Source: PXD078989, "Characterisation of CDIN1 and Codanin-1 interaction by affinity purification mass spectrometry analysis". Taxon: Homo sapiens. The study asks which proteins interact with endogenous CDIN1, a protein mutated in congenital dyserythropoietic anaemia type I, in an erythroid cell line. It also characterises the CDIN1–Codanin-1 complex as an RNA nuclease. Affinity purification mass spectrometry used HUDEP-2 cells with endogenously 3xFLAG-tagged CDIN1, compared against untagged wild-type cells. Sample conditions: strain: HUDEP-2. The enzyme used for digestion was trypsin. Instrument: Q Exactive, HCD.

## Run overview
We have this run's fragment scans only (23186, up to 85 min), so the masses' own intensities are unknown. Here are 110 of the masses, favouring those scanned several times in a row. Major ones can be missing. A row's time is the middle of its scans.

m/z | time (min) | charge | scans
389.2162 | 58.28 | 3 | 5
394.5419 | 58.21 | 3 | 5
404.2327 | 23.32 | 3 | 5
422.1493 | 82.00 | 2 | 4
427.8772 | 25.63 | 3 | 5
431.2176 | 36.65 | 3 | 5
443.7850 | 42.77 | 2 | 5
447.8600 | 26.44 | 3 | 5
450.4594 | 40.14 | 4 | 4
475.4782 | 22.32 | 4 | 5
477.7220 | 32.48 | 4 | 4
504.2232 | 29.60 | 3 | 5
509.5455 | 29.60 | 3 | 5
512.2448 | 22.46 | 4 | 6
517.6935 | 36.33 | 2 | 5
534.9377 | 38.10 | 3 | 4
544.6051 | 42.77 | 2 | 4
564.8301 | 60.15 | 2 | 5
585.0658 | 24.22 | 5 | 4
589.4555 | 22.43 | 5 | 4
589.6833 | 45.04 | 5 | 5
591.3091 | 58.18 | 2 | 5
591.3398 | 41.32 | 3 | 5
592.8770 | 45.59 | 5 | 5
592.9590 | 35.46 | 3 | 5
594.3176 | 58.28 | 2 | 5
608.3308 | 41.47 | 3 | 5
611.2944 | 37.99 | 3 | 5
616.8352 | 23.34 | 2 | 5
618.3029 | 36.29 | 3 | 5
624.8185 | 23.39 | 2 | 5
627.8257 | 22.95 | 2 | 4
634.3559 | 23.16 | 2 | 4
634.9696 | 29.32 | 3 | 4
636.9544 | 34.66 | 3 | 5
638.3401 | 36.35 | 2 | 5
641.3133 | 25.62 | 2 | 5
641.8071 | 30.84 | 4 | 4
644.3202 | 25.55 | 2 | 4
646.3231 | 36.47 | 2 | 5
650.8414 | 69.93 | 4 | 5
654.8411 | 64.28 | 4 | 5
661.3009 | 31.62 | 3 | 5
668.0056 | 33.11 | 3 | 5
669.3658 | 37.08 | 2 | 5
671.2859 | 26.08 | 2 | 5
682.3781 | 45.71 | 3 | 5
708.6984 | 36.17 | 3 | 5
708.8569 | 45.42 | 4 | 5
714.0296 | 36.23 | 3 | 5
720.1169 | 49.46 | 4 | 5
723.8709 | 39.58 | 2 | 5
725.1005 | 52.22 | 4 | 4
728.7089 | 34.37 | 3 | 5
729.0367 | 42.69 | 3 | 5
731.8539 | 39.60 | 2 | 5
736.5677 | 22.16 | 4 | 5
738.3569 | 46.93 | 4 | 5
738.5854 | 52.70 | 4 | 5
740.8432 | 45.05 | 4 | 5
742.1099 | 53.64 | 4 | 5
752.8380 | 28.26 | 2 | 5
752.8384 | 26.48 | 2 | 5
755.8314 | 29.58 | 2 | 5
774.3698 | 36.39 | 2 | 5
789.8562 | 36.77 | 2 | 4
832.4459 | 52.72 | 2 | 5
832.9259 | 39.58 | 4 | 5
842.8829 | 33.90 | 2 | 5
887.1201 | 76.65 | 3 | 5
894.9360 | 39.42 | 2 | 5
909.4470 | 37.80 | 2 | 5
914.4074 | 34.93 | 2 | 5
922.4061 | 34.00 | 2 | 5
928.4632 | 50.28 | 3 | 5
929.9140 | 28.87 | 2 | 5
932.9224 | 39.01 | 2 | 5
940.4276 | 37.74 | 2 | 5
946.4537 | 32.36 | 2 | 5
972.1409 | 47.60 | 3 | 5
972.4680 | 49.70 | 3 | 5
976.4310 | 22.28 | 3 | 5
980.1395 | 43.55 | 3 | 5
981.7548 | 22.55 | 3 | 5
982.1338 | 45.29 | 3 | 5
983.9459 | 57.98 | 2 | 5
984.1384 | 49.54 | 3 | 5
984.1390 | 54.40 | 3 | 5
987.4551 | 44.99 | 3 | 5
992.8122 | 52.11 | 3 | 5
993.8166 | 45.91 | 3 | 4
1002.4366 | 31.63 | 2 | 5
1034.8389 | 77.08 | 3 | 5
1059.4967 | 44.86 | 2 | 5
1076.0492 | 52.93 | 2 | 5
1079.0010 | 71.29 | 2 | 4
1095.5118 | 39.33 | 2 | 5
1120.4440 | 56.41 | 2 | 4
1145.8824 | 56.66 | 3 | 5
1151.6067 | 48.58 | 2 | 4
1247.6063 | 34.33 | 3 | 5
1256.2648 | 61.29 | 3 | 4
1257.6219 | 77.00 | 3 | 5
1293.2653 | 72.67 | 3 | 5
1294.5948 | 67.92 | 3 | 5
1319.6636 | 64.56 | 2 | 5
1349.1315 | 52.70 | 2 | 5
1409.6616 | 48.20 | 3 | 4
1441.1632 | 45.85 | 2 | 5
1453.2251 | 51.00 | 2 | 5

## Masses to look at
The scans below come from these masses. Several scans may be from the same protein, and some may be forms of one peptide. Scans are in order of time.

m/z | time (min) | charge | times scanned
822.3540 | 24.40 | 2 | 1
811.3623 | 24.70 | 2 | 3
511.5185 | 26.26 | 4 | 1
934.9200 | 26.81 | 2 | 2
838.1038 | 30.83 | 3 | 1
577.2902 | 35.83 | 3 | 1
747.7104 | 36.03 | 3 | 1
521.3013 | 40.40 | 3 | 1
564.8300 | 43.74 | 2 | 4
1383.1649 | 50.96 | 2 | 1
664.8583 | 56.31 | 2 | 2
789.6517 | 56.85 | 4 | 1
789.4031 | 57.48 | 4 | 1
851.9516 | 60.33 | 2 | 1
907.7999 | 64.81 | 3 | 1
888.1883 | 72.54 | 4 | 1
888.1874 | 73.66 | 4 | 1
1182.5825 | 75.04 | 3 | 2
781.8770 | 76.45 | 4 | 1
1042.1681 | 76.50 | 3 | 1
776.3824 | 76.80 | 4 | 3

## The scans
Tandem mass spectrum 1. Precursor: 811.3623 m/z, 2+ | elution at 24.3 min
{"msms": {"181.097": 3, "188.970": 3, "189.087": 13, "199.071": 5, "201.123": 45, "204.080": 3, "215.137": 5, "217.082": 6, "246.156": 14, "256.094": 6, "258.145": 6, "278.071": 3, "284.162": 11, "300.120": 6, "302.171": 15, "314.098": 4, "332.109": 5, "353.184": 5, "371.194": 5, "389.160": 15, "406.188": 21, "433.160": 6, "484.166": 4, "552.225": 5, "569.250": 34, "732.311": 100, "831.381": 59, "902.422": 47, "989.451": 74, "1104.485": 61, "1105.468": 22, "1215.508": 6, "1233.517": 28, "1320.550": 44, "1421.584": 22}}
Peak labels: 732.311 (y(5)), 989.451 (y(8)), 1104.485 (y(9)), 831.381 (y(6)), 902.422 (y(7)), 201.123 (b(2)), 1320.550 (y(11)), 569.250 (y(4)), 1233.517 (y(10)), 1421.584 (y(12)), 406.188 (y(3)), 389.160 (y(3)-NH3), 302.171 (b(3)), 246.156 (y(2)), 189.087 (internal-TS), 284.162 (b(3)-H2O), 1215.508 (y(10)-H2O), 217.082 (internal-SE), 258.145 (internal-SAV), 433.160 (internal-TSED), 332.109 (internal-SED), 552.225 (y(4)-NH3), 199.071 (internal-SE-H2O), 371.194 (b(4)-H2O), 215.137 (internal-LT), 314.098 (internal-SED-H2O)
Sequence: SLTSEDSAVYYC[Carbamidomethyl]AR (confidence 99%)

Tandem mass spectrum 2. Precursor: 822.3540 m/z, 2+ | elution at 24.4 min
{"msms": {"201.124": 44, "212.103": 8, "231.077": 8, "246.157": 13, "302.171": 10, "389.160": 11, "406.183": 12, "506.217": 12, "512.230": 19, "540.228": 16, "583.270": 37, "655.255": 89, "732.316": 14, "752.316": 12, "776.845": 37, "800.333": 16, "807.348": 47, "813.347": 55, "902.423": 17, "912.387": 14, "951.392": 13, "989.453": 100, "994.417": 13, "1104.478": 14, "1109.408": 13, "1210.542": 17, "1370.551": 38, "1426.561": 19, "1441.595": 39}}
Compared with scan 1, this peptide measures about 21.98 Da heavier. Recurring here: that scan's b(2), b(3), y(2), y(3), y(5), y(7), y(8) and y(9).
Peak labels: 989.453 (y(8)), 655.255 (b(6)), 813.347 (precursor-H2O(2+)), 201.124 (b(2)), 512.230 (a(5)), 1426.561 (y(12)-NH3), 902.423 (y(7)), 540.228 (b(5)), 912.387 (b(9)), 732.316 (y(5)), 1104.478 (y(9)), 246.157 (y(2)), 406.183 (y(3)), 389.160 (y(3)-NH3), 302.171 (b(3))
Sequence: SLTSEDSAVYYC[Carbamidomethyl]AR and a sodium ion in place of a proton (+21.982 Da), position not fixed by the fragments (confidence 90%)

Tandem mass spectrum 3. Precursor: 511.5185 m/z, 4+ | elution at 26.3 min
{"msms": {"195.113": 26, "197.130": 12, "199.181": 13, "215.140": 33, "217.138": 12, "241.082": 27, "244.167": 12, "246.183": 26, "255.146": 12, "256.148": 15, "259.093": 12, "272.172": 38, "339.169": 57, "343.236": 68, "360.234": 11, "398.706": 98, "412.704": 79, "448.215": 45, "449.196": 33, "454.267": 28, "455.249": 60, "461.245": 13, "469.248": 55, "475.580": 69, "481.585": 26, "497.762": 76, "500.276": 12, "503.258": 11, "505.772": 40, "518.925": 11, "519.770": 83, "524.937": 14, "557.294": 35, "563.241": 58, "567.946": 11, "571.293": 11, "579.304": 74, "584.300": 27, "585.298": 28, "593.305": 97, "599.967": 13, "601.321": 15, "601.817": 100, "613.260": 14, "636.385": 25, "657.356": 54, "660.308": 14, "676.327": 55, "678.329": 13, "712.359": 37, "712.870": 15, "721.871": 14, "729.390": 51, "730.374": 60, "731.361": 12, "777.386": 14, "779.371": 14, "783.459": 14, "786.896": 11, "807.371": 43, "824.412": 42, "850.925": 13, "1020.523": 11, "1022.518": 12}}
Peak labels: 601.817 (y(10)-NH3(2+)), 593.305 (b(9)(2+)), 519.770 (b(8)(2+)), 412.704 (b(6)(2+)), 343.236 (y(3)), 455.249 (y(4)-NH3), 730.374 (y(6)), 339.169 (b(5)(2+)), 469.248 (b(7)(2+)), 657.356 (b(10)(2+)), 807.371 (b(6)-NH3), 824.412 (b(6)), 712.359 (y(6)-H2O), 215.140 (internal-IT), 454.267 (y(4)-H2O), 584.300 (y(5)-NH3), 241.082 (internal-EE-H2O), 246.183 (y(2)), 481.585 (b(11)(3+)), 712.870 (b(11)-H2O(2+)), 601.321 (y(5)), 660.308 (b(5)-NH3), 721.871 (b(11)(2+)), 777.386 (b(12)-H2O(2+)), 850.925 (b(13)(2+)), 599.967 (b(14)(3+)), 197.130 (internal-PV), 259.093 (internal-EE), 500.276 (b(4)-NH3), 1020.523 (b(8)-H2O)
Sequence: RRGFC[Carbamidomethyl]FITFKEEEPVK (confidence 99%)
Protein: Heterogeneous nuclear ribonucleoprotein D0 (HNRNPD, Q14103)

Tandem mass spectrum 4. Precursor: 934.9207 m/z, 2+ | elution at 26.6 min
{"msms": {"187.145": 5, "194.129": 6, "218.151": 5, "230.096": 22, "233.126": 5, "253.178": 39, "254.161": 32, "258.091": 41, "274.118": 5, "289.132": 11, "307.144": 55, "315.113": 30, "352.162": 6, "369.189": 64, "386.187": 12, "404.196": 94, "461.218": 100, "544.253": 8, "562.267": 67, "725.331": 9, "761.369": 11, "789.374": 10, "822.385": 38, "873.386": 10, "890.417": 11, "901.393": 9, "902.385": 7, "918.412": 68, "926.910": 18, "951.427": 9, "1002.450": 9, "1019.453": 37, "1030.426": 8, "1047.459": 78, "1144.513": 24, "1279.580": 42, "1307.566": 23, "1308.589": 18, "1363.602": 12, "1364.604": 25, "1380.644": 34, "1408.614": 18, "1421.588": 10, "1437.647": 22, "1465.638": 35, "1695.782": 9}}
Peak labels: none
Sequence: no peptide assigned

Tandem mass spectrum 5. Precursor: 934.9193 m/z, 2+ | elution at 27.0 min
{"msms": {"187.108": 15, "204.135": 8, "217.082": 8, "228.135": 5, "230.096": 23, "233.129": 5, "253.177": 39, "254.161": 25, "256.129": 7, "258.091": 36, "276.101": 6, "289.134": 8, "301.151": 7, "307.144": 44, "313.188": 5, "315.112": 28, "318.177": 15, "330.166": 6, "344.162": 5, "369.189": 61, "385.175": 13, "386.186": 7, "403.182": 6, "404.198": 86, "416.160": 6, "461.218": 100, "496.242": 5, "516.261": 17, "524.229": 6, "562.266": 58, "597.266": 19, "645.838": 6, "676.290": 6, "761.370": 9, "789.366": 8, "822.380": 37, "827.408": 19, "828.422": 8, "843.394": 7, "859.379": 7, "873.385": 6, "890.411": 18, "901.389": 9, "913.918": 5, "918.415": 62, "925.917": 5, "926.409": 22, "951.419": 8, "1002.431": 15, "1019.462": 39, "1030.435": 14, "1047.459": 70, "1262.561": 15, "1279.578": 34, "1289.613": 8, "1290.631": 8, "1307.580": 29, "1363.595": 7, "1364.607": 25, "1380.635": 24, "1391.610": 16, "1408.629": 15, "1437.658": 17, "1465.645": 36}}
Peak labels: none
Sequence: no peptide assigned

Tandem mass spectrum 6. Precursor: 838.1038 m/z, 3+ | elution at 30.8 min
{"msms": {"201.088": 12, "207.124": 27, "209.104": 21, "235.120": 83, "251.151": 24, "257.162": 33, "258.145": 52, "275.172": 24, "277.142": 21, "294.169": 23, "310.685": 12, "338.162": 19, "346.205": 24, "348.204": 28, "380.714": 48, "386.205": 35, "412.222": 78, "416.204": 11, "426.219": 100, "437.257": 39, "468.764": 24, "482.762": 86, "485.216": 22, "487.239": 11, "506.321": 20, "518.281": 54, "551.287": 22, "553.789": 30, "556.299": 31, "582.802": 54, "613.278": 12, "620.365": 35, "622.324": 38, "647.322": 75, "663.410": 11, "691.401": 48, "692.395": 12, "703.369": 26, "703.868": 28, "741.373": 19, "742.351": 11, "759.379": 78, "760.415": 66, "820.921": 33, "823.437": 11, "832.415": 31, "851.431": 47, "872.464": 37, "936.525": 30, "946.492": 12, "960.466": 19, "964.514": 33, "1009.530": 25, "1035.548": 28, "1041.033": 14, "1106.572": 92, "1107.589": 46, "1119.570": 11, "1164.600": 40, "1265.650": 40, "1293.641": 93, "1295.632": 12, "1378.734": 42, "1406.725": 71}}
Peak labels: 426.219 (b(7)(2+)), 1293.641 (b(11)), 1106.572 (y(9)), 482.762 (b(8)(2+)), 235.120 (internal-PH), 759.379 (y(6)), 647.322 (b(11)(2+)), 1406.725 (b(12)), 582.802 (b(10)(2+)), 518.281 (b(9)(2+)), 258.145 (y(2)-NH3), 691.401 (b(6)), 851.431 (b(7)), 1378.734 (a(12)), 1164.600 (b(10)), 1265.650 (a(11)), 622.324 (y(5)), 872.464 (y(7)), 386.205 (y(3)-H2O), 620.365 (b(5)), 964.514 (b(8)), 257.162 (y(2)-H2O), 820.921 (b(14)(2+)), 556.299 (internal-PHIHA), 553.789 (y(9)(2+)), 936.525 (a(8)), 348.204 (internal-LPH), 703.868 (b(12)(2+)), 1035.548 (b(9)), 207.124 (internal-PH-CO), 703.369 (internal-PHIHAF), 1009.530 (y(8)), 275.172 (y(2)), 251.151 (internal-HI), 346.205 (b(6)(2+)), 294.169 (b(2)), 551.287 (y(4)), 485.216 (internal-HAFE), 209.104 (internal-HA), 277.142 (b(2)-NH3), 506.321 (b(4)), 741.373 (y(6)-H2O), 310.685 (b(5)(2+)), 201.088 (internal-AE), 663.410 (a(6)), 1119.570 (b(19)(2+)), 742.351 (y(6)-NH3), 823.437 (a(7))
Sequence: HRLVNAC[Carbamidomethyl]LAEELPHIHAFEQK (confidence 99%)
Protein: BolA-like protein 2 (BOLA2, Q9H3K6)

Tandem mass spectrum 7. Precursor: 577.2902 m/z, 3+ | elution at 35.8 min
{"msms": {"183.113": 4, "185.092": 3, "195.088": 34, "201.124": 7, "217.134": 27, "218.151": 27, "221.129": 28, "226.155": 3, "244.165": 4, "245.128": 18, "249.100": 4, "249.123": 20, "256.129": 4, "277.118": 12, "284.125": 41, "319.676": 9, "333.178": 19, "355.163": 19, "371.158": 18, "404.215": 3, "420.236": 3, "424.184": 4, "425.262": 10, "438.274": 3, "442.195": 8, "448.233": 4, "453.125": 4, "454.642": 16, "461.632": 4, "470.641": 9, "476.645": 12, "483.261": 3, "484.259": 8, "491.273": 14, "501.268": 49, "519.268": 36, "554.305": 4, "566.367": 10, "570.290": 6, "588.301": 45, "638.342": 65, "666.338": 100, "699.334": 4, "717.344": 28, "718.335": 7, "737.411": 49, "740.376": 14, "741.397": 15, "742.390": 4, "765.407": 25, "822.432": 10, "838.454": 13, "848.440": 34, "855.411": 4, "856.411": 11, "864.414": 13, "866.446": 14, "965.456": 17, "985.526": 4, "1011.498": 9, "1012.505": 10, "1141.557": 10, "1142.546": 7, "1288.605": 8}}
Peak labels: 666.338 (b(6)), 638.342 (a(6)), 737.411 (a(7)), 501.268 (y(5)), 588.301 (y(6)), 284.125 (internal-PAD), 519.268 (b(5)), 848.440 (b(8)-H2O), 717.344 (y(7)), 221.129 (internal-TF-CO), 218.151 (y(2)), 765.407 (b(7)), 249.123 (internal-TF), 333.178 (y(3)), 355.163 (internal-PADA), 371.158 (internal-SPAD), 965.456 (y(9)), 866.446 (b(8)), 491.273 (a(5)), 864.414 (y(8)), 838.454 (a(8)), 277.118 (internal-FE), 201.124 (y(2)-NH3), 570.290 (y(6)-H2O), 256.129 (internal-SPA), 448.233 (b(4)), 404.215 (y(4)), 483.261 (y(5)-H2O), 185.092 (internal-SP), 420.236 (a(4))
Sequence: SRGFAFVTFESPADAK (confidence 99%)
Protein: RNA-binding motif protein, X chromosome (RBMX, P38159) (or a close relative)
Another precursor seems to contribute: GHPFFEGVDWEHIR, charge 3, m/z 575.94; its peaks: 195.088 (b(2)), 425.262 (y(3)), 554.305 (y(4)), 855.411 (y(6)), 1011.498 (y(8))

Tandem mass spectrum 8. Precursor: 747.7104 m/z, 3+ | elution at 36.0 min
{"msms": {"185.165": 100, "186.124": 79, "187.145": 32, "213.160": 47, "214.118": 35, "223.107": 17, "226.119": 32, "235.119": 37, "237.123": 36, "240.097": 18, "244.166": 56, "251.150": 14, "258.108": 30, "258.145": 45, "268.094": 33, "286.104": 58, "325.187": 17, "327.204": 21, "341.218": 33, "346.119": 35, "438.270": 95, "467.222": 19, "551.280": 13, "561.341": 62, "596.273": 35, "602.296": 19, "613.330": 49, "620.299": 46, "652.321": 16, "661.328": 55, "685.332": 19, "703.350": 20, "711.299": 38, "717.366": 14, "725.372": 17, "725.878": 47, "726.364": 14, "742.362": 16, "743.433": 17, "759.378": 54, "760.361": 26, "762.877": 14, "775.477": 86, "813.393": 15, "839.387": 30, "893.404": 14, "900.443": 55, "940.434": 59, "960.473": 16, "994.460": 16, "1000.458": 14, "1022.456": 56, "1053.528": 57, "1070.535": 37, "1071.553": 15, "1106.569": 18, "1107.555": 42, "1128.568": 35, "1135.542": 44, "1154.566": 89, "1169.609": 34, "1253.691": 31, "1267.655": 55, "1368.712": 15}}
Peak labels: 185.165 (a(2)), 1022.456 (b(9)), 759.378 (y(6)), 213.160 (b(2)), 258.145 (y(2)-NH3), 1135.542 (b(10)), 346.119 (internal-NAC[Carbamidomethyl]), 327.204 (b(3)), 685.332 (b(12)(2+)), 1106.569 (y(9)), 725.372 (b(7)-NH3), 742.362 (y(6)-NH3), 994.460 (a(9)), 893.404 (b(8)), 551.280 (y(4))
Sequence: LVNAC[Carbamidomethyl]LAEELPHIHAFEQK and a sodium ion in place of a proton (+21.982 Da), position not fixed by the fragments (confidence 40%)
Protein: BolA-like protein 2 (BOLA2, Q9H3K6), if the peptide is right

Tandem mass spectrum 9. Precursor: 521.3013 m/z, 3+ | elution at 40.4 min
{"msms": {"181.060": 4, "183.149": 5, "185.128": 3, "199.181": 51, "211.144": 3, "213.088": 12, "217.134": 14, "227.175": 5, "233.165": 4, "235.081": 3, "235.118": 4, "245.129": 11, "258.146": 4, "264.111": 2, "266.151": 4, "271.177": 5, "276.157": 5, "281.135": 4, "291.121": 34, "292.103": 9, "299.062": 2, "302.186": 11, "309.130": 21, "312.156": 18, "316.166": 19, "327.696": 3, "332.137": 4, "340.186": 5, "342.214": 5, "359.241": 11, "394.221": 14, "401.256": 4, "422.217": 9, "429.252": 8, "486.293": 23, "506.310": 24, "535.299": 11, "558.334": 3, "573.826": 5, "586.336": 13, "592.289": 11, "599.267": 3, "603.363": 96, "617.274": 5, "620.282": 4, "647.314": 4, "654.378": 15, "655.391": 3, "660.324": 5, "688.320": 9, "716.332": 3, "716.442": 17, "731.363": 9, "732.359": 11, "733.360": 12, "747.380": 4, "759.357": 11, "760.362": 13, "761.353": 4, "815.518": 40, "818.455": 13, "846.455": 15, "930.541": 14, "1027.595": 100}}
Peak labels: 1027.595 (y(9)), 603.363 (y(5)), 199.181 (a(2)), 815.518 (y(7)), 506.310 (y(4)), 309.130 (internal-GNH), 316.166 (internal-PFA), 312.156 (internal-PDV), 716.442 (y(6)), 846.455 (b(8)), 930.541 (y(8)), 217.134 (internal-PF-CO), 586.336 (y(5)-NH3), 818.455 (a(8)), 213.088 (internal-PD), 302.186 (y(5)(2+)), 359.241 (y(3)), 245.129 (internal-PF), 535.299 (b(5)), 422.217 (internal-IGNH), 429.252 (internal-LPFA), 271.177 (y(2)-NH3), 342.214 (y(3)-NH3), 573.826 (y(10)-H2O(2+)), 183.149 (internal-LP-CO), 227.175 (b(2)), 747.380 (b(7)), 235.118 (internal-HP), 211.144 (internal-LP), 185.128 (internal-AL)
Sequence: LIGNHPDVLPFALR (confidence 99%)
Protein: Midasin (MDN1, Q9NU22)

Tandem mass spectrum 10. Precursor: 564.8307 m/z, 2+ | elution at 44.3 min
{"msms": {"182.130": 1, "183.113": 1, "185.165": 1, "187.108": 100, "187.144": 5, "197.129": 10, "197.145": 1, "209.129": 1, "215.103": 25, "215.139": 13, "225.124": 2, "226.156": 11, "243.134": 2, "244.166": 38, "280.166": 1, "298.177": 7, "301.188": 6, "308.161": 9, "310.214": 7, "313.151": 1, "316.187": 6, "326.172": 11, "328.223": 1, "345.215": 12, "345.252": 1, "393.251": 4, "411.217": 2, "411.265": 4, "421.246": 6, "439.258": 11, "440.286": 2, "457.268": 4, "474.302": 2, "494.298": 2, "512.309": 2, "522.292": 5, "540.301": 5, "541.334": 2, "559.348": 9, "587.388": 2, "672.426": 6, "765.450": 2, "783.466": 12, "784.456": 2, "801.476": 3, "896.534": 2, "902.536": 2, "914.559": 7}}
Peak labels: 187.108 (a(2)), 244.166 (y(2)), 215.103 (b(2)), 215.139 (internal-IT), 345.215 (y(3)), 783.466 (y(7)-H2O), 226.156 (y(2)-H2O), 197.129 (internal-IT-H2O), 559.348 (y(5)), 914.559 (y(8)), 298.177 (internal-TLT-H2O), 310.214 (internal-ITL-H2O), 316.187 (internal-TLT), 672.426 (y(6)), 187.144 (internal-IT-CO), 457.268 (internal-LT[Formyl]IT), 801.476 (y(7)), 541.334 (y(5)-H2O), 243.134 (internal-LT[Formyl]), 440.286 (y(4)-H2O), 225.124 (internal-LT[Formyl]-H2O), 784.456 (b(7)), 328.223 (internal-ITL)
Sequence: DVLT[Formyl]ITLTPK (confidence 90%)

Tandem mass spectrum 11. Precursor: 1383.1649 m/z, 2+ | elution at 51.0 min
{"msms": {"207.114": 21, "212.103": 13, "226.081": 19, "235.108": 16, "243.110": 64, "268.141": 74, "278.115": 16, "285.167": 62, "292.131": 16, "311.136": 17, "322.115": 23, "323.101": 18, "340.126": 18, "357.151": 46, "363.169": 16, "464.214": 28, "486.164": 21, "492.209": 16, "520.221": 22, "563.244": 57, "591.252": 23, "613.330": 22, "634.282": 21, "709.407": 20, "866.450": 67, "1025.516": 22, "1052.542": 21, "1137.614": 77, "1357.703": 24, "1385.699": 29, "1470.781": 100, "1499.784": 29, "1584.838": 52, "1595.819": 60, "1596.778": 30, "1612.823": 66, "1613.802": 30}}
Peak labels: none
Sequence: unknown

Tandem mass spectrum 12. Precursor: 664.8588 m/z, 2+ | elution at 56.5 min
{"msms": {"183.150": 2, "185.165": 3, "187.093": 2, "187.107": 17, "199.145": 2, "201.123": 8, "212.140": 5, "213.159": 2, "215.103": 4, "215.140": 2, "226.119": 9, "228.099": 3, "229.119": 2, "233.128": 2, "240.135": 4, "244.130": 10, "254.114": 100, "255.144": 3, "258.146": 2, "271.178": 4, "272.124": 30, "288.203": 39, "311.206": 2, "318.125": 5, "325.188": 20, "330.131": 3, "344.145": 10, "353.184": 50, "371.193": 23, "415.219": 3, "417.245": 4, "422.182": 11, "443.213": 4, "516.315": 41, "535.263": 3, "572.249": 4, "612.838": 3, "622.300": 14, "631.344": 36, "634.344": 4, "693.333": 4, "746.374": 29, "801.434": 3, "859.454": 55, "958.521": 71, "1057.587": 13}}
Peak labels: 254.114 (b(3)-H2O), 958.521 (y(8)), 859.454 (y(7)), 353.184 (b(4)-H2O), 516.315 (y(4)), 288.203 (y(2)), 631.344 (y(5)), 272.124 (b(3)), 746.374 (y(6)), 371.193 (b(4)), 187.107 (internal-DV-CO), 1057.587 (y(9)), 244.130 (a(3)), 344.145 (internal-LDD), 201.123 (internal-TV), 240.135 (internal-GTV-H2O), 271.178 (y(2)-NH3), 215.103 (internal-DV), 443.213 (internal-VLDD), 417.245 (y(3)), 185.165 (internal-VL-CO), 330.131 (internal-DDV), 258.146 (internal-GTV), 199.145 (internal-VV), 229.119 (internal-LD), 213.159 (internal-VL)
Sequence: [Acetyl]-AGTVVLDDVELR (confidence 99%)
Protein: DNA replication licensing factor MCM3 (MCM3, P25205)

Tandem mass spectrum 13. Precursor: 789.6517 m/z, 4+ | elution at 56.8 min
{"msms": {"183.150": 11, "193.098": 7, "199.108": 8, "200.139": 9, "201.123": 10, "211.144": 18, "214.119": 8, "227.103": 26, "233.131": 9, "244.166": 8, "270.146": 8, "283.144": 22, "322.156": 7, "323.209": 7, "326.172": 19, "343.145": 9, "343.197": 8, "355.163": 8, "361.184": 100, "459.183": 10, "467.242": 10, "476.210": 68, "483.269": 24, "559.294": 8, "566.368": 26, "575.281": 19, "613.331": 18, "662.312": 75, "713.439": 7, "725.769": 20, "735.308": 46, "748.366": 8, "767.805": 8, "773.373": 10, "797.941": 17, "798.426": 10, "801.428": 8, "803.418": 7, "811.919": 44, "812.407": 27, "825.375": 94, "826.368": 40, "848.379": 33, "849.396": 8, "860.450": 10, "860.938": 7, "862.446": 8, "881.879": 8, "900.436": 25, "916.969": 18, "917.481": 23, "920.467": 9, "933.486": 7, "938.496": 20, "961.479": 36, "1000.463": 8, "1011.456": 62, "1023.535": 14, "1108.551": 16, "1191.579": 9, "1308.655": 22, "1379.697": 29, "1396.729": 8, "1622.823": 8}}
Peak labels: 361.184 (y(3)), 825.375 (y(7)), 662.312 (y(6)), 476.210 (y(4)), 1011.456 (y(8)), 735.308 (b(6)), 811.919 (b(14)(2+)), 961.479 (b(8)), 1379.697 (b(12)), 1308.655 (b(11)), 575.281 (y(5)), 326.172 (internal-DPI), 211.144 (internal-PI), 1108.551 (b(9)), 1023.535 (b(18)(2+)), 183.150 (internal-PI-CO), 201.123 (internal-TV), 860.450 (b(15)(2+)), 459.183 (y(4)-NH3), 200.139 (internal-AK), 1191.579 (b(10)-H2O), 214.119 (internal-VN), 1622.823 (b(14)), 933.486 (a(8))
Sequence: YNREGDLLFTVAKDPIVNVWYSVN[Deamidated]GER (confidence 99%)
Protein: Eukaryotic translation initiation factor 3 subunit I (EIF3I, Q13347)

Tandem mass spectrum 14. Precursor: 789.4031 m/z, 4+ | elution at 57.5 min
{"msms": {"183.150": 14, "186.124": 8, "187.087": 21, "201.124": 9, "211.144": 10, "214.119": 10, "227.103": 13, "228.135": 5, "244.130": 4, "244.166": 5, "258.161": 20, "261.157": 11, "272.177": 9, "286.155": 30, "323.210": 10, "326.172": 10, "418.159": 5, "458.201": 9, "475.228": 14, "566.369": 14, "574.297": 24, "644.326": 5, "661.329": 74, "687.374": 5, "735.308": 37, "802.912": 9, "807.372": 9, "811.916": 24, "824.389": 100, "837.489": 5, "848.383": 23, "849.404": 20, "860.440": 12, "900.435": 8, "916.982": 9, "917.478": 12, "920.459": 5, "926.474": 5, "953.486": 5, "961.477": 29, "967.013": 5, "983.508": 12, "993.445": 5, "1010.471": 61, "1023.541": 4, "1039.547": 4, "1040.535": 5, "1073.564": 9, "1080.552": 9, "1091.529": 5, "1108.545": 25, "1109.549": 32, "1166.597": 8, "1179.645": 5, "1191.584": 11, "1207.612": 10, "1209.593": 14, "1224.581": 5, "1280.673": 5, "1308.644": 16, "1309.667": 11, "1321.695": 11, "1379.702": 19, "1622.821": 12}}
Relative to scan 13, the neutral mass is about 0.99 Da lighter. Shared peaks include that scan's b(6), b(8), b(9), b(12), b(14), b(14)(2+), b(15)(2+) and b(18)(2+). Shifted by that mass: scan 13's y(4) to 475.228, y(5) to 574.297, y(6) to 661.329, y(7) to 824.389, y(8) to 1010.471.
Peak labels: 824.389 (y(7)), 661.329 (y(6)), 1010.471 (y(8)), 735.308 (b(6)), 1109.549 (y(9)), 286.155 (y(2)-H2O), 961.477 (b(8)), 1108.545 (b(9)), 811.916 (b(14)(2+)), 574.297 (y(5)), 1379.702 (b(12)), 475.228 (y(4)), 183.150 (internal-PI-CO), 1209.593 (b(10)), 917.478 (b(16)(2+) M+1), 1622.821 (b(14)), 860.440 (b(15)(2+)), 1191.584 (b(10)-H2O), 214.119 (internal-VN), 211.144 (internal-PI), 326.172 (internal-DPI), 458.201 (y(4)-NH3), 1080.552 (a(9)), 802.912 (b(14)-H2O(2+)), 916.982 (b(16)(2+)), 201.124 (internal-TV), 807.372 (y(7)-NH3), 186.124 (internal-VN-CO), 1091.529 (b(9)-NH3), 993.445 (y(8)-NH3), 244.130 (internal-KD), 1023.541 (b(18)(2+))
Sequence: YNREGDLLFTVAKDPIVNVWYSVNGER (confidence 99%)
Protein: Eukaryotic translation initiation factor 3 subunit I (EIF3I, Q13347)

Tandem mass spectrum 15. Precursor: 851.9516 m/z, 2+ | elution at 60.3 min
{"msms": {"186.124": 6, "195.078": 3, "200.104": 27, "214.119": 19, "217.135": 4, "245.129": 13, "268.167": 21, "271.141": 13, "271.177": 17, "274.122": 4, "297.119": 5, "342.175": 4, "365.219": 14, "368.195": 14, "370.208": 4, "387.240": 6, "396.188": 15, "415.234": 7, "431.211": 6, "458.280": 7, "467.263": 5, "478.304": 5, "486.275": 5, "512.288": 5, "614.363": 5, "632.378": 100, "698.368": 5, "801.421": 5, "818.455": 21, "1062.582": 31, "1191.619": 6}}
Peak labels: 632.378 (y(6)), 1062.582 (y(9)), 200.104 (b(3)), 818.455 (y(7)), 268.167 (internal-PGL), 214.119 (internal-VN), 396.188 (b(5)-NH3), 365.219 (y(3)), 245.129 (internal-PF), 271.141 (internal-GVN), 415.234 (internal-PGLF), 1191.619 (y(10)), 186.124 (internal-VN-CO), 431.211 (internal-PFW), 512.288 (b(6)), 486.275 (internal-PGLFA), 698.368 (internal-PFWPGL), 478.304 (y(4)), 342.175 (internal-AGVN), 370.208 (internal-GVNV), 217.135 (internal-PF-CO)
Sequence: AAGVNVEPFWPGLFAK (confidence 90%)
Protein: Large ribosomal subunit protein P1 (RPLP1, P05386)

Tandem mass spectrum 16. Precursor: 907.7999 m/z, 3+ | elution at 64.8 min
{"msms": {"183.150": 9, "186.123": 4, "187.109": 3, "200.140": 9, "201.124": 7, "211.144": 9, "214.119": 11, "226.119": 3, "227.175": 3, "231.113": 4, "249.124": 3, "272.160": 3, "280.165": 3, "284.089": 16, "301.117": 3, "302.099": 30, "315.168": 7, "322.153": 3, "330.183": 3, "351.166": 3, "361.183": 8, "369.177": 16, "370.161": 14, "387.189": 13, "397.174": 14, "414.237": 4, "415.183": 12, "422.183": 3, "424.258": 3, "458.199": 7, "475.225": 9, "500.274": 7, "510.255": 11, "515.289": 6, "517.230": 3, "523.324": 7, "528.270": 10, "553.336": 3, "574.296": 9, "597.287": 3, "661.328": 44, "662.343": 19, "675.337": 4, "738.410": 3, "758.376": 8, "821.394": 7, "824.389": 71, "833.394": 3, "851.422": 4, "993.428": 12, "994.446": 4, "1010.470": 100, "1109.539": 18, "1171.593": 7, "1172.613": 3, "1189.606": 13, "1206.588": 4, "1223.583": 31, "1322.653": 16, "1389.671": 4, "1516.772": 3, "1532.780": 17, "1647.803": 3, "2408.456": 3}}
Compared with scan 14, this peptide measures about 433.21 Da lighter. The peaks in common include scan 14's y(4), y(5), y(6), y(7), y(8) and y(9). Moved by the same mass: that scan's b(6) to 302.099 (b(3) here), b(8) to 528.270 (b(5) here), b(9) to 675.337 (b(6) here), b(14) to 1189.606 (b(11) here).
Peak labels: 1010.470 (y(8)), 824.389 (y(7)), 661.328 (y(6)), 1223.583 (y(10)), 302.099 (b(3)), 1109.539 (y(9)), 1532.780 (y(13)), 1322.653 (y(11)), 284.089 (b(3)-H2O), 397.174 (b(4)-H2O), 387.189 (a(4)), 1189.606 (b(11)), 415.183 (b(4)), 510.255 (b(5)-H2O), 214.119 (internal-VN), 528.270 (b(5)), 574.296 (y(5)), 211.144 (internal-PI), 475.225 (y(4)), 200.140 (internal-AK), 183.150 (internal-PI-CO), 758.376 (b(7)-H2O), 361.183 (y(3)), 1171.593 (b(11)-H2O), 201.124 (internal-TV), 500.274 (a(5)), 315.168 (internal-AKD), 458.199 (y(4)-NH3), 523.324 (internal-PIVNV), 186.123 (internal-VN-CO), 414.237 (internal-VAKD), 675.337 (b(6)), 231.113 (internal-FT-H2O), 249.124 (internal-FT), 187.109 (internal-SV), 227.175 (internal-LL), 1647.803 (y(14)), 424.258 (internal-PIVN), 272.160 (internal-TVA), 301.117 (internal-NGE)
Sequence: EGDLLFTVAKDPIVNVWYSVNGER (confidence 99%)
Protein: Eukaryotic translation initiation factor 3 subunit I (EIF3I, Q13347)

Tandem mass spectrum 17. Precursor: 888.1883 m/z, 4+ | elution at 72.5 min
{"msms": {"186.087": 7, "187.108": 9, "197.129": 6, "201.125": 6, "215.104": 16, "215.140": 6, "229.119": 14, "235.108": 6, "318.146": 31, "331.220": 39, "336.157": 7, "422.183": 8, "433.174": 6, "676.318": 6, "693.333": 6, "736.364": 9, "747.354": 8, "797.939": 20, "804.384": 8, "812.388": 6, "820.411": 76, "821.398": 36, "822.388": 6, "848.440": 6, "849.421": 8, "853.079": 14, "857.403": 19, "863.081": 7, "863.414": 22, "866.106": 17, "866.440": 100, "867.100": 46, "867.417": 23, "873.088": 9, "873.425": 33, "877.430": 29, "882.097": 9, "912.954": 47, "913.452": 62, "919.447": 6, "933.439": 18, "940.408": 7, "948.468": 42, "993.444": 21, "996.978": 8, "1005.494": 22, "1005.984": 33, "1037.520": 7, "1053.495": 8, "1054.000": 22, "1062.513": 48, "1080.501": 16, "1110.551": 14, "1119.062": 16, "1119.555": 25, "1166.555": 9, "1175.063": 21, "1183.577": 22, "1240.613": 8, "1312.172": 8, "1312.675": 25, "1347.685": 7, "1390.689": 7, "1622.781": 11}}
Peak labels: 820.411 (y(13)(2+)), 913.452 (y(15)(2+) M+1), 1062.513 (y(18)(2+)), 912.954 (y(15)(2+)), 948.468 (y(16)(2+)), 331.220 (y(2)), 318.146 (b(3)-H2O), 877.430 (y(14)(2+)), 1119.555 (y(19)(2+) M+1), 1005.494 (y(17)(2+)), 1183.577 (y(20)(2+)), 1054.000 (y(18)-NH3(2+)), 1175.063 (y(20)-NH3(2+)), 933.439 (y(7)-NH3), 1080.501 (y(8)-NH3), 1119.062 (y(19)(2+)), 1110.551 (y(19)-NH3(2+)), 1622.781 (y(13)-NH3), 1166.555 (b(11)-H2O), 736.364 (y(11)(2+)), 747.354 (y(6)-NH3), 996.978 (y(17)-NH3(2+)), 1053.495 (b(10)-H2O), 186.087 (internal-NA), 336.157 (b(3)), 940.408 (b(9)-H2O), 676.318 (y(5)-NH3), 197.129 (internal-TL-H2O), 215.140 (internal-TL), 693.333 (y(5)), 235.108 (internal-YA)
Sequence: ATYATSDFTLLELNNAANPAFNLFWAGW[Trp->Kynurenin]DRR (confidence 40%)
Protein: Protease 1 (P15636, Achromobacter lyticus), a common contaminant, if the peptide is right

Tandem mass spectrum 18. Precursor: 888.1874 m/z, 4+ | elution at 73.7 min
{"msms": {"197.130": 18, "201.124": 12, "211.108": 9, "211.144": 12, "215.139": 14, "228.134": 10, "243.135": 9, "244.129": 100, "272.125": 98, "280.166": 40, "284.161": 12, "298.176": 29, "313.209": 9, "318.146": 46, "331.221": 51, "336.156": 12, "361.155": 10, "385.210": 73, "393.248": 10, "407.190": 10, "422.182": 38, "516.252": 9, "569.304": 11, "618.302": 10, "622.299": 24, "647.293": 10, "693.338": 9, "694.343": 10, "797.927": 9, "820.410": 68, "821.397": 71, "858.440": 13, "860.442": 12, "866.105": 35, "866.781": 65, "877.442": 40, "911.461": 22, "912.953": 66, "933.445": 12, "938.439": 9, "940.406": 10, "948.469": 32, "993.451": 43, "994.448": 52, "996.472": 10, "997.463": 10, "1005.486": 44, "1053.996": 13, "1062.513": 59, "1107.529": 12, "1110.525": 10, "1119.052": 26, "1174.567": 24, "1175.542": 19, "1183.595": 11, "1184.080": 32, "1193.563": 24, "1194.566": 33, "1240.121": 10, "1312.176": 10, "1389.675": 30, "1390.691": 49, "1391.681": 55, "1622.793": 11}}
Peak labels: 820.410 (y(13)(2+)), 912.953 (y(15)(2+)), 1062.513 (y(18)(2+)), 331.221 (y(2)), 318.146 (b(3)-H2O), 1005.486 (y(17)(2+)), 877.442 (y(14)(2+)), 948.469 (y(16)(2+)), 1119.052 (y(19)(2+)), 1174.567 (y(20)-H2O(2+)), 1053.996 (y(18)-NH3(2+)), 933.445 (y(7)-NH3), 336.156 (b(3)), 1622.793 (y(13)-NH3), 996.472 (y(17)-H2O(2+)), 940.406 (b(9)-H2O), 1110.525 (y(19)-NH3(2+)), 1240.121 (y(21)(2+)), 618.302 (y(4)-H2O), 407.190 (b(4)), 693.338 (y(5)), 313.209 (y(2)-H2O)
Sequence: ATYATSDFTLLELNNAANPAFNLFWAGW[Trp->Kynurenin]DRR (confidence 25%); else ATYATSDFTLLELNNAANPAFNLFW[Trp->Kynurenin]AGWDRR (confidence 10%)
The doubt is over which residue is modified.
Protein: Protease 1 (P15636, Achromobacter lyticus), a common contaminant, if the peptide is right

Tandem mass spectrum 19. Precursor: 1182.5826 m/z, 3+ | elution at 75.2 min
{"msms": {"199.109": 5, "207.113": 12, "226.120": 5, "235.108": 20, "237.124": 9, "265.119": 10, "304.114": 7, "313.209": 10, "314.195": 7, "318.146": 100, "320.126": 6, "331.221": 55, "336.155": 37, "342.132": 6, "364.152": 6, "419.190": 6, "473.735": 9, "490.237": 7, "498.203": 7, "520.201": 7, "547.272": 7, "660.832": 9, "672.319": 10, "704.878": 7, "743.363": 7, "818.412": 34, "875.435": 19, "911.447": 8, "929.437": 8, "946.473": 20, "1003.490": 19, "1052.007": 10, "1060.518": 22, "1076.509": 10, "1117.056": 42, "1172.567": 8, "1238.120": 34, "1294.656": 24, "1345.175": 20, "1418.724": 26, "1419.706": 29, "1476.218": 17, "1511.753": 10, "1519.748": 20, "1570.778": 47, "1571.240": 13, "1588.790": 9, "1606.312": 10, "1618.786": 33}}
Peak labels: 318.146 (b(3)-H2O), 331.221 (y(2)), 1117.056 (y(19)(2+)), 336.155 (b(3)), 1238.120 (y(21)(2+)), 818.412 (y(13)(2+)), 1618.786 (y(13)-NH3), 1418.724 (y(24)(2+)), 1294.656 (y(22)(2+)), 1060.518 (y(18)(2+)), 235.108 (internal-YA), 1519.748 (y(26)(2+)), 946.473 (y(7)), 1345.175 (y(23)(2+)), 875.435 (y(14)(2+)), 1003.490 (y(17)(2+)), 1476.218 (y(25)(2+)), 207.113 (internal-YA-CO), 1052.007 (y(18)-NH3(2+)), 313.209 (y(2)-H2O), 265.119 (internal-TY), 1076.509 (y(8)-NH3), 672.319 (y(5)-NH3), 473.735 (y(7)(2+)), 237.124 (internal-TY-CO), 660.832 (y(10)(2+)), 1172.567 (y(20)-H2O(2+)), 929.437 (y(7)-NH3), 490.237 (b(5)-H2O), 743.363 (y(6)-NH3), 314.195 (y(2)-NH3), 304.114 (internal-TSD), 547.272 (y(8)(2+)), 364.152 (internal-DFT)
Sequence: ATYATSDFTLLELNNAANPAFNLFWAGWDRR (confidence 99%)
Protein: Protease 1 (P15636, Achromobacter lyticus), a common contaminant

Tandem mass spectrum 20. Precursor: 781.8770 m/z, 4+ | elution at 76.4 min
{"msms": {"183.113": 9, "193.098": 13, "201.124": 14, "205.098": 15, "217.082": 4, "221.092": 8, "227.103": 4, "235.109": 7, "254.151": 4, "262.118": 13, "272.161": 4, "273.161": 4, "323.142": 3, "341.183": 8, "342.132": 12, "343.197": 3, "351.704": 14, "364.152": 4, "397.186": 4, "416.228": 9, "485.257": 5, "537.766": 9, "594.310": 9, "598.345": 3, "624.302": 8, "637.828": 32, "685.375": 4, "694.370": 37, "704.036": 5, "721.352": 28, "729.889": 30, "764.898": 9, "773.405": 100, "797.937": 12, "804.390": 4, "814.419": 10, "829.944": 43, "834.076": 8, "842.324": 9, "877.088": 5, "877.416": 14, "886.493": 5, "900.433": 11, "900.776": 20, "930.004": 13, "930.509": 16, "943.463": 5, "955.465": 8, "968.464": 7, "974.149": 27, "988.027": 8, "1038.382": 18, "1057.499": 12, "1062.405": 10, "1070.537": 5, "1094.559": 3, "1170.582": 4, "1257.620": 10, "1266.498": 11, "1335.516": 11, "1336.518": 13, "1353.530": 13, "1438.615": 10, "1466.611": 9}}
Peak labels: 773.405 (y(14)(2+)), 829.944 (y(15)(2+)), 694.370 (y(12)(2+)), 637.828 (y(11)(2+)), 729.889 (y(13)(2+)), 974.149 (y(26)(3+)), 900.776 (y(24)(3+)), 1038.382 (b(9)), 930.509 (y(17)(2+) M+1), 205.098 (b(2)), 351.704 (y(6)(2+)), 201.124 (internal-SL), 877.416 (y(23)(3+) M+1), 193.098 (internal-GY-CO), 262.118 (b(3)), 1353.530 (b(12)), 1336.518 (b(12)-H2O M+1), 930.004 (y(17)(2+)), 1057.499 (y(9)-NH3), 1335.516 (b(12)-H2O), 1266.498 (b(11)), 1257.620 (y(11)-NH3), 1438.615 (a(13)), 814.419 (y(7)-NH3), 1466.611 (b(13)), 594.310 (y(10)(2+)), 537.766 (y(9)(2+)), 764.898 (y(14)-NH3(2+)), 416.228 (y(7)(2+)), 183.113 (internal-SL-H2O), 221.092 (internal-GY), 235.109 (internal-YA), 485.257 (y(4)-NH3), 886.493 (y(16)(2+)), 943.463 (y(8)-NH3), 877.088 (y(23)(3+)), 254.151 (internal-LSA-H2O), 685.375 (y(6)-NH3), 217.082 (internal-ES), 1170.582 (y(10)-NH3), 272.161 (internal-LSA), 598.345 (y(5)-NH3), 343.197 (y(6)-NH3(2+))
Sequence: GFGYAEFEDLDSLLSALSLNEESLGNRR plus a sodium ion in place of a proton (+21.982 Da), site not determined (confidence 90%)
Protein: Eukaryotic translation initiation factor 4B (EIF4B, P23588)

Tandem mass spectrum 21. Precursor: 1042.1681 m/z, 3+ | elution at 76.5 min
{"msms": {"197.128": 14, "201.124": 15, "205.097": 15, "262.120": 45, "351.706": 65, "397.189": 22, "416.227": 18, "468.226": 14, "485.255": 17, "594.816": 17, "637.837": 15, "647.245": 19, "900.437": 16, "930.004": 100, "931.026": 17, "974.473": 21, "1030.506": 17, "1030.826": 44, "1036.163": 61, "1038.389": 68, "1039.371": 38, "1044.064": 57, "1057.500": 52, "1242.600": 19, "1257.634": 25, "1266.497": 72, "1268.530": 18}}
Peak labels: 930.004 (y(17)(2+)), 1266.497 (b(11)), 1038.389 (b(9)), 351.706 (y(6)(2+)), 1036.163 (precursor-H2O(3+)), 1044.064 (y(19)(2+)), 1057.500 (y(9)-NH3), 262.120 (b(3)), 1257.634 (y(11)-NH3), 647.245 (b(6)), 416.227 (y(7)(2+)), 485.255 (y(4)-NH3), 637.837 (y(11)(2+)), 205.097 (b(2)), 201.124 (internal-SL)
Sequence: GFGYAEFEDLDSLLSALSLNEESLGNRR with a sodium ion in place of a proton (+21.982 Da) (unlocalised) (confidence 40%)
Protein: Eukaryotic translation initiation factor 4B (EIF4B, P23588), if the peptide is right

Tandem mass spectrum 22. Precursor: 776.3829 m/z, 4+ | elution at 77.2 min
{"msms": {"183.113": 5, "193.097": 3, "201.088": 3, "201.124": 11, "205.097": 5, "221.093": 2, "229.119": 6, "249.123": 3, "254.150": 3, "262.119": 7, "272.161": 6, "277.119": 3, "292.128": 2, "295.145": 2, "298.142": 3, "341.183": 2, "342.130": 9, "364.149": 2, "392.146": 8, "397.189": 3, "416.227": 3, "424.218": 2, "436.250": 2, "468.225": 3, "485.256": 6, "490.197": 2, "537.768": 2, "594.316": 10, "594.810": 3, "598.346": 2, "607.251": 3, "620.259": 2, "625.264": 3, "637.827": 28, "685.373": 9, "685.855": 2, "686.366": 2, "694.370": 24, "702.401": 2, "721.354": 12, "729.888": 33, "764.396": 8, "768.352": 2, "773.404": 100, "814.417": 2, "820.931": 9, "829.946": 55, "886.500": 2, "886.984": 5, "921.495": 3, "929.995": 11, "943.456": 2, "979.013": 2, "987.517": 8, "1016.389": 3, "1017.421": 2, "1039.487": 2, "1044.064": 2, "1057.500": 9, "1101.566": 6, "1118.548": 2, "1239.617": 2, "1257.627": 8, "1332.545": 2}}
Relative to scan 20, the neutral mass is about 21.98 Da lighter. Shared peaks include scan 20's y(9)(2+), y(10)(2+), y(11)(2+), y(12)(2+), y(13)(2+), y(14)(2+), y(15)(2+) and y(17)(2+). Shifted by that mass: that scan's b(9) to 1016.389.
Peak labels: 773.404 (y(14)(2+)), 829.946 (y(15)(2+)), 729.888 (y(13)(2+)), 637.827 (y(11)(2+)), 694.370 (y(12)(2+)), 929.995 (y(17)(2+)), 201.124 (internal-SL), 594.316 (y(10)(2+)), 1057.500 (y(9)-NH3), 820.931 (y(15)-H2O(2+)), 685.373 (y(6)-NH3), 764.396 (y(14)-H2O(2+)), 392.146 (internal-FED), 1257.627 (y(11)-NH3), 987.517 (y(18)(2+)), 262.119 (b(3)), 1101.566 (y(20)(2+)), 485.256 (y(4)-NH3), 229.119 (internal-DL), 272.161 (internal-LSA), 183.113 (internal-SL-H2O), 205.097 (b(2)), 277.119 (internal-EF), 607.251 (b(6)-H2O), 625.264 (b(6)), 921.495 (y(17)-NH3(2+)), 249.123 (internal-EF-CO), 416.227 (y(7)(2+)), 201.088 (internal-AE), 193.097 (internal-GY-CO), 254.150 (internal-LSA-H2O), 1016.389 (b(9)), 979.013 (y(18)-NH3(2+)), 598.346 (y(5)-NH3), 364.149 (internal-YAE), 1044.064 (y(19)(2+)), 1239.617 (y(22)(2+)), 702.401 (y(6)), 814.417 (y(7)-NH3), 943.456 (y(8)-NH3), 685.855 (y(12)-NH3(2+)), 537.768 (y(9)(2+)), 292.128 (internal-GYA), 221.093 (internal-GY)
Sequence: GFGYAEFEDLDSLLSALSLNEESLGNRR (confidence 99%)
Protein: Eukaryotic translation initiation factor 4B (EIF4B, P23588)

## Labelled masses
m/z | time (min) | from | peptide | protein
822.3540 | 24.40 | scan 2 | SLTSEDSAVYYC[Carbamidomethyl]AR plus a sodium ion in place of a proton (+21.982 Da), site not determined | -
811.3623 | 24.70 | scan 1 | SLTSEDSAVYYC[Carbamidomethyl]AR | -
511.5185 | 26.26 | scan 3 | RRGFC[Carbamidomethyl]FITFKEEEPVK | HNRNPD
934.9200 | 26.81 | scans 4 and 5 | unassigned | -
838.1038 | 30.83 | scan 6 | HRLVNAC[Carbamidomethyl]LAEELPHIHAFEQK | BOLA2
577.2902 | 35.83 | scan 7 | SRGFAFVTFESPADAK | RBMX (or a close relative)
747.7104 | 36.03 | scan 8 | LVNAC[Carbamidomethyl]LAEELPHIHAFEQK with a sodium ion in place of a proton (+21.982 Da); the site is not settled (only a guess) | BOLA2, if the peptide is right
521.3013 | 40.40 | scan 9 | LIGNHPDVLPFALR | MDN1
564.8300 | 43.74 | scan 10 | DVLT[Formyl]ITLTPK | -
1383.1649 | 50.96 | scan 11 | unassigned | -
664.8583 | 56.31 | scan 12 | [Acetyl]-AGTVVLDDVELR | MCM3
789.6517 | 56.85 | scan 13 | YNREGDLLFTVAKDPIVNVWYSVN[Deamidated]GER | EIF3I
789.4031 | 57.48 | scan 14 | YNREGDLLFTVAKDPIVNVWYSVNGER | EIF3I
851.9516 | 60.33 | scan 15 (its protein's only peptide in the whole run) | AAGVNVEPFWPGLFAK | RPLP1 (rests on one peptide)
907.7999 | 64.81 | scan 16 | EGDLLFTVAKDPIVNVWYSVNGER | EIF3I
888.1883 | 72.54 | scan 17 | ATYATSDFTLLELNNAANPAFNLFWAGW[Trp->Kynurenin]DRR (only a guess) | Protease 1 (P15636) of Achromobacter lyticus, a contaminant, if the peptide is right
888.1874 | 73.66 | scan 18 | ATYATSDFTLLELNNAANPAFNLFWAGW[Trp->Kynurenin]DRR (only a guess) | Protease 1 (P15636) of Achromobacter lyticus, a contaminant, if the peptide is right
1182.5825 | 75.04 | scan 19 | ATYATSDFTLLELNNAANPAFNLFWAGWDRR | Protease 1 (P15636) of Achromobacter lyticus, a contaminant
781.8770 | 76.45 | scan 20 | GFGYAEFEDLDSLLSALSLNEESLGNRR and a sodium ion in place of a proton (+21.982 Da), position not fixed by the fragments | EIF4B
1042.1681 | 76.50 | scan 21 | GFGYAEFEDLDSLLSALSLNEESLGNRR with a sodium ion in place of a proton (+21.982 Da); the site is not settled (only a guess) | EIF4B, if the peptide is right
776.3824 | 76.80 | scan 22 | GFGYAEFEDLDSLLSALSLNEESLGNRR | EIF4B

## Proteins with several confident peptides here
- Scans 13, 14 and 16: 2 peptides of Eukaryotic translation initiation factor 3 subunit I (EIF3I, Q13347). These scans cover residues 18-44 of its 325 residues.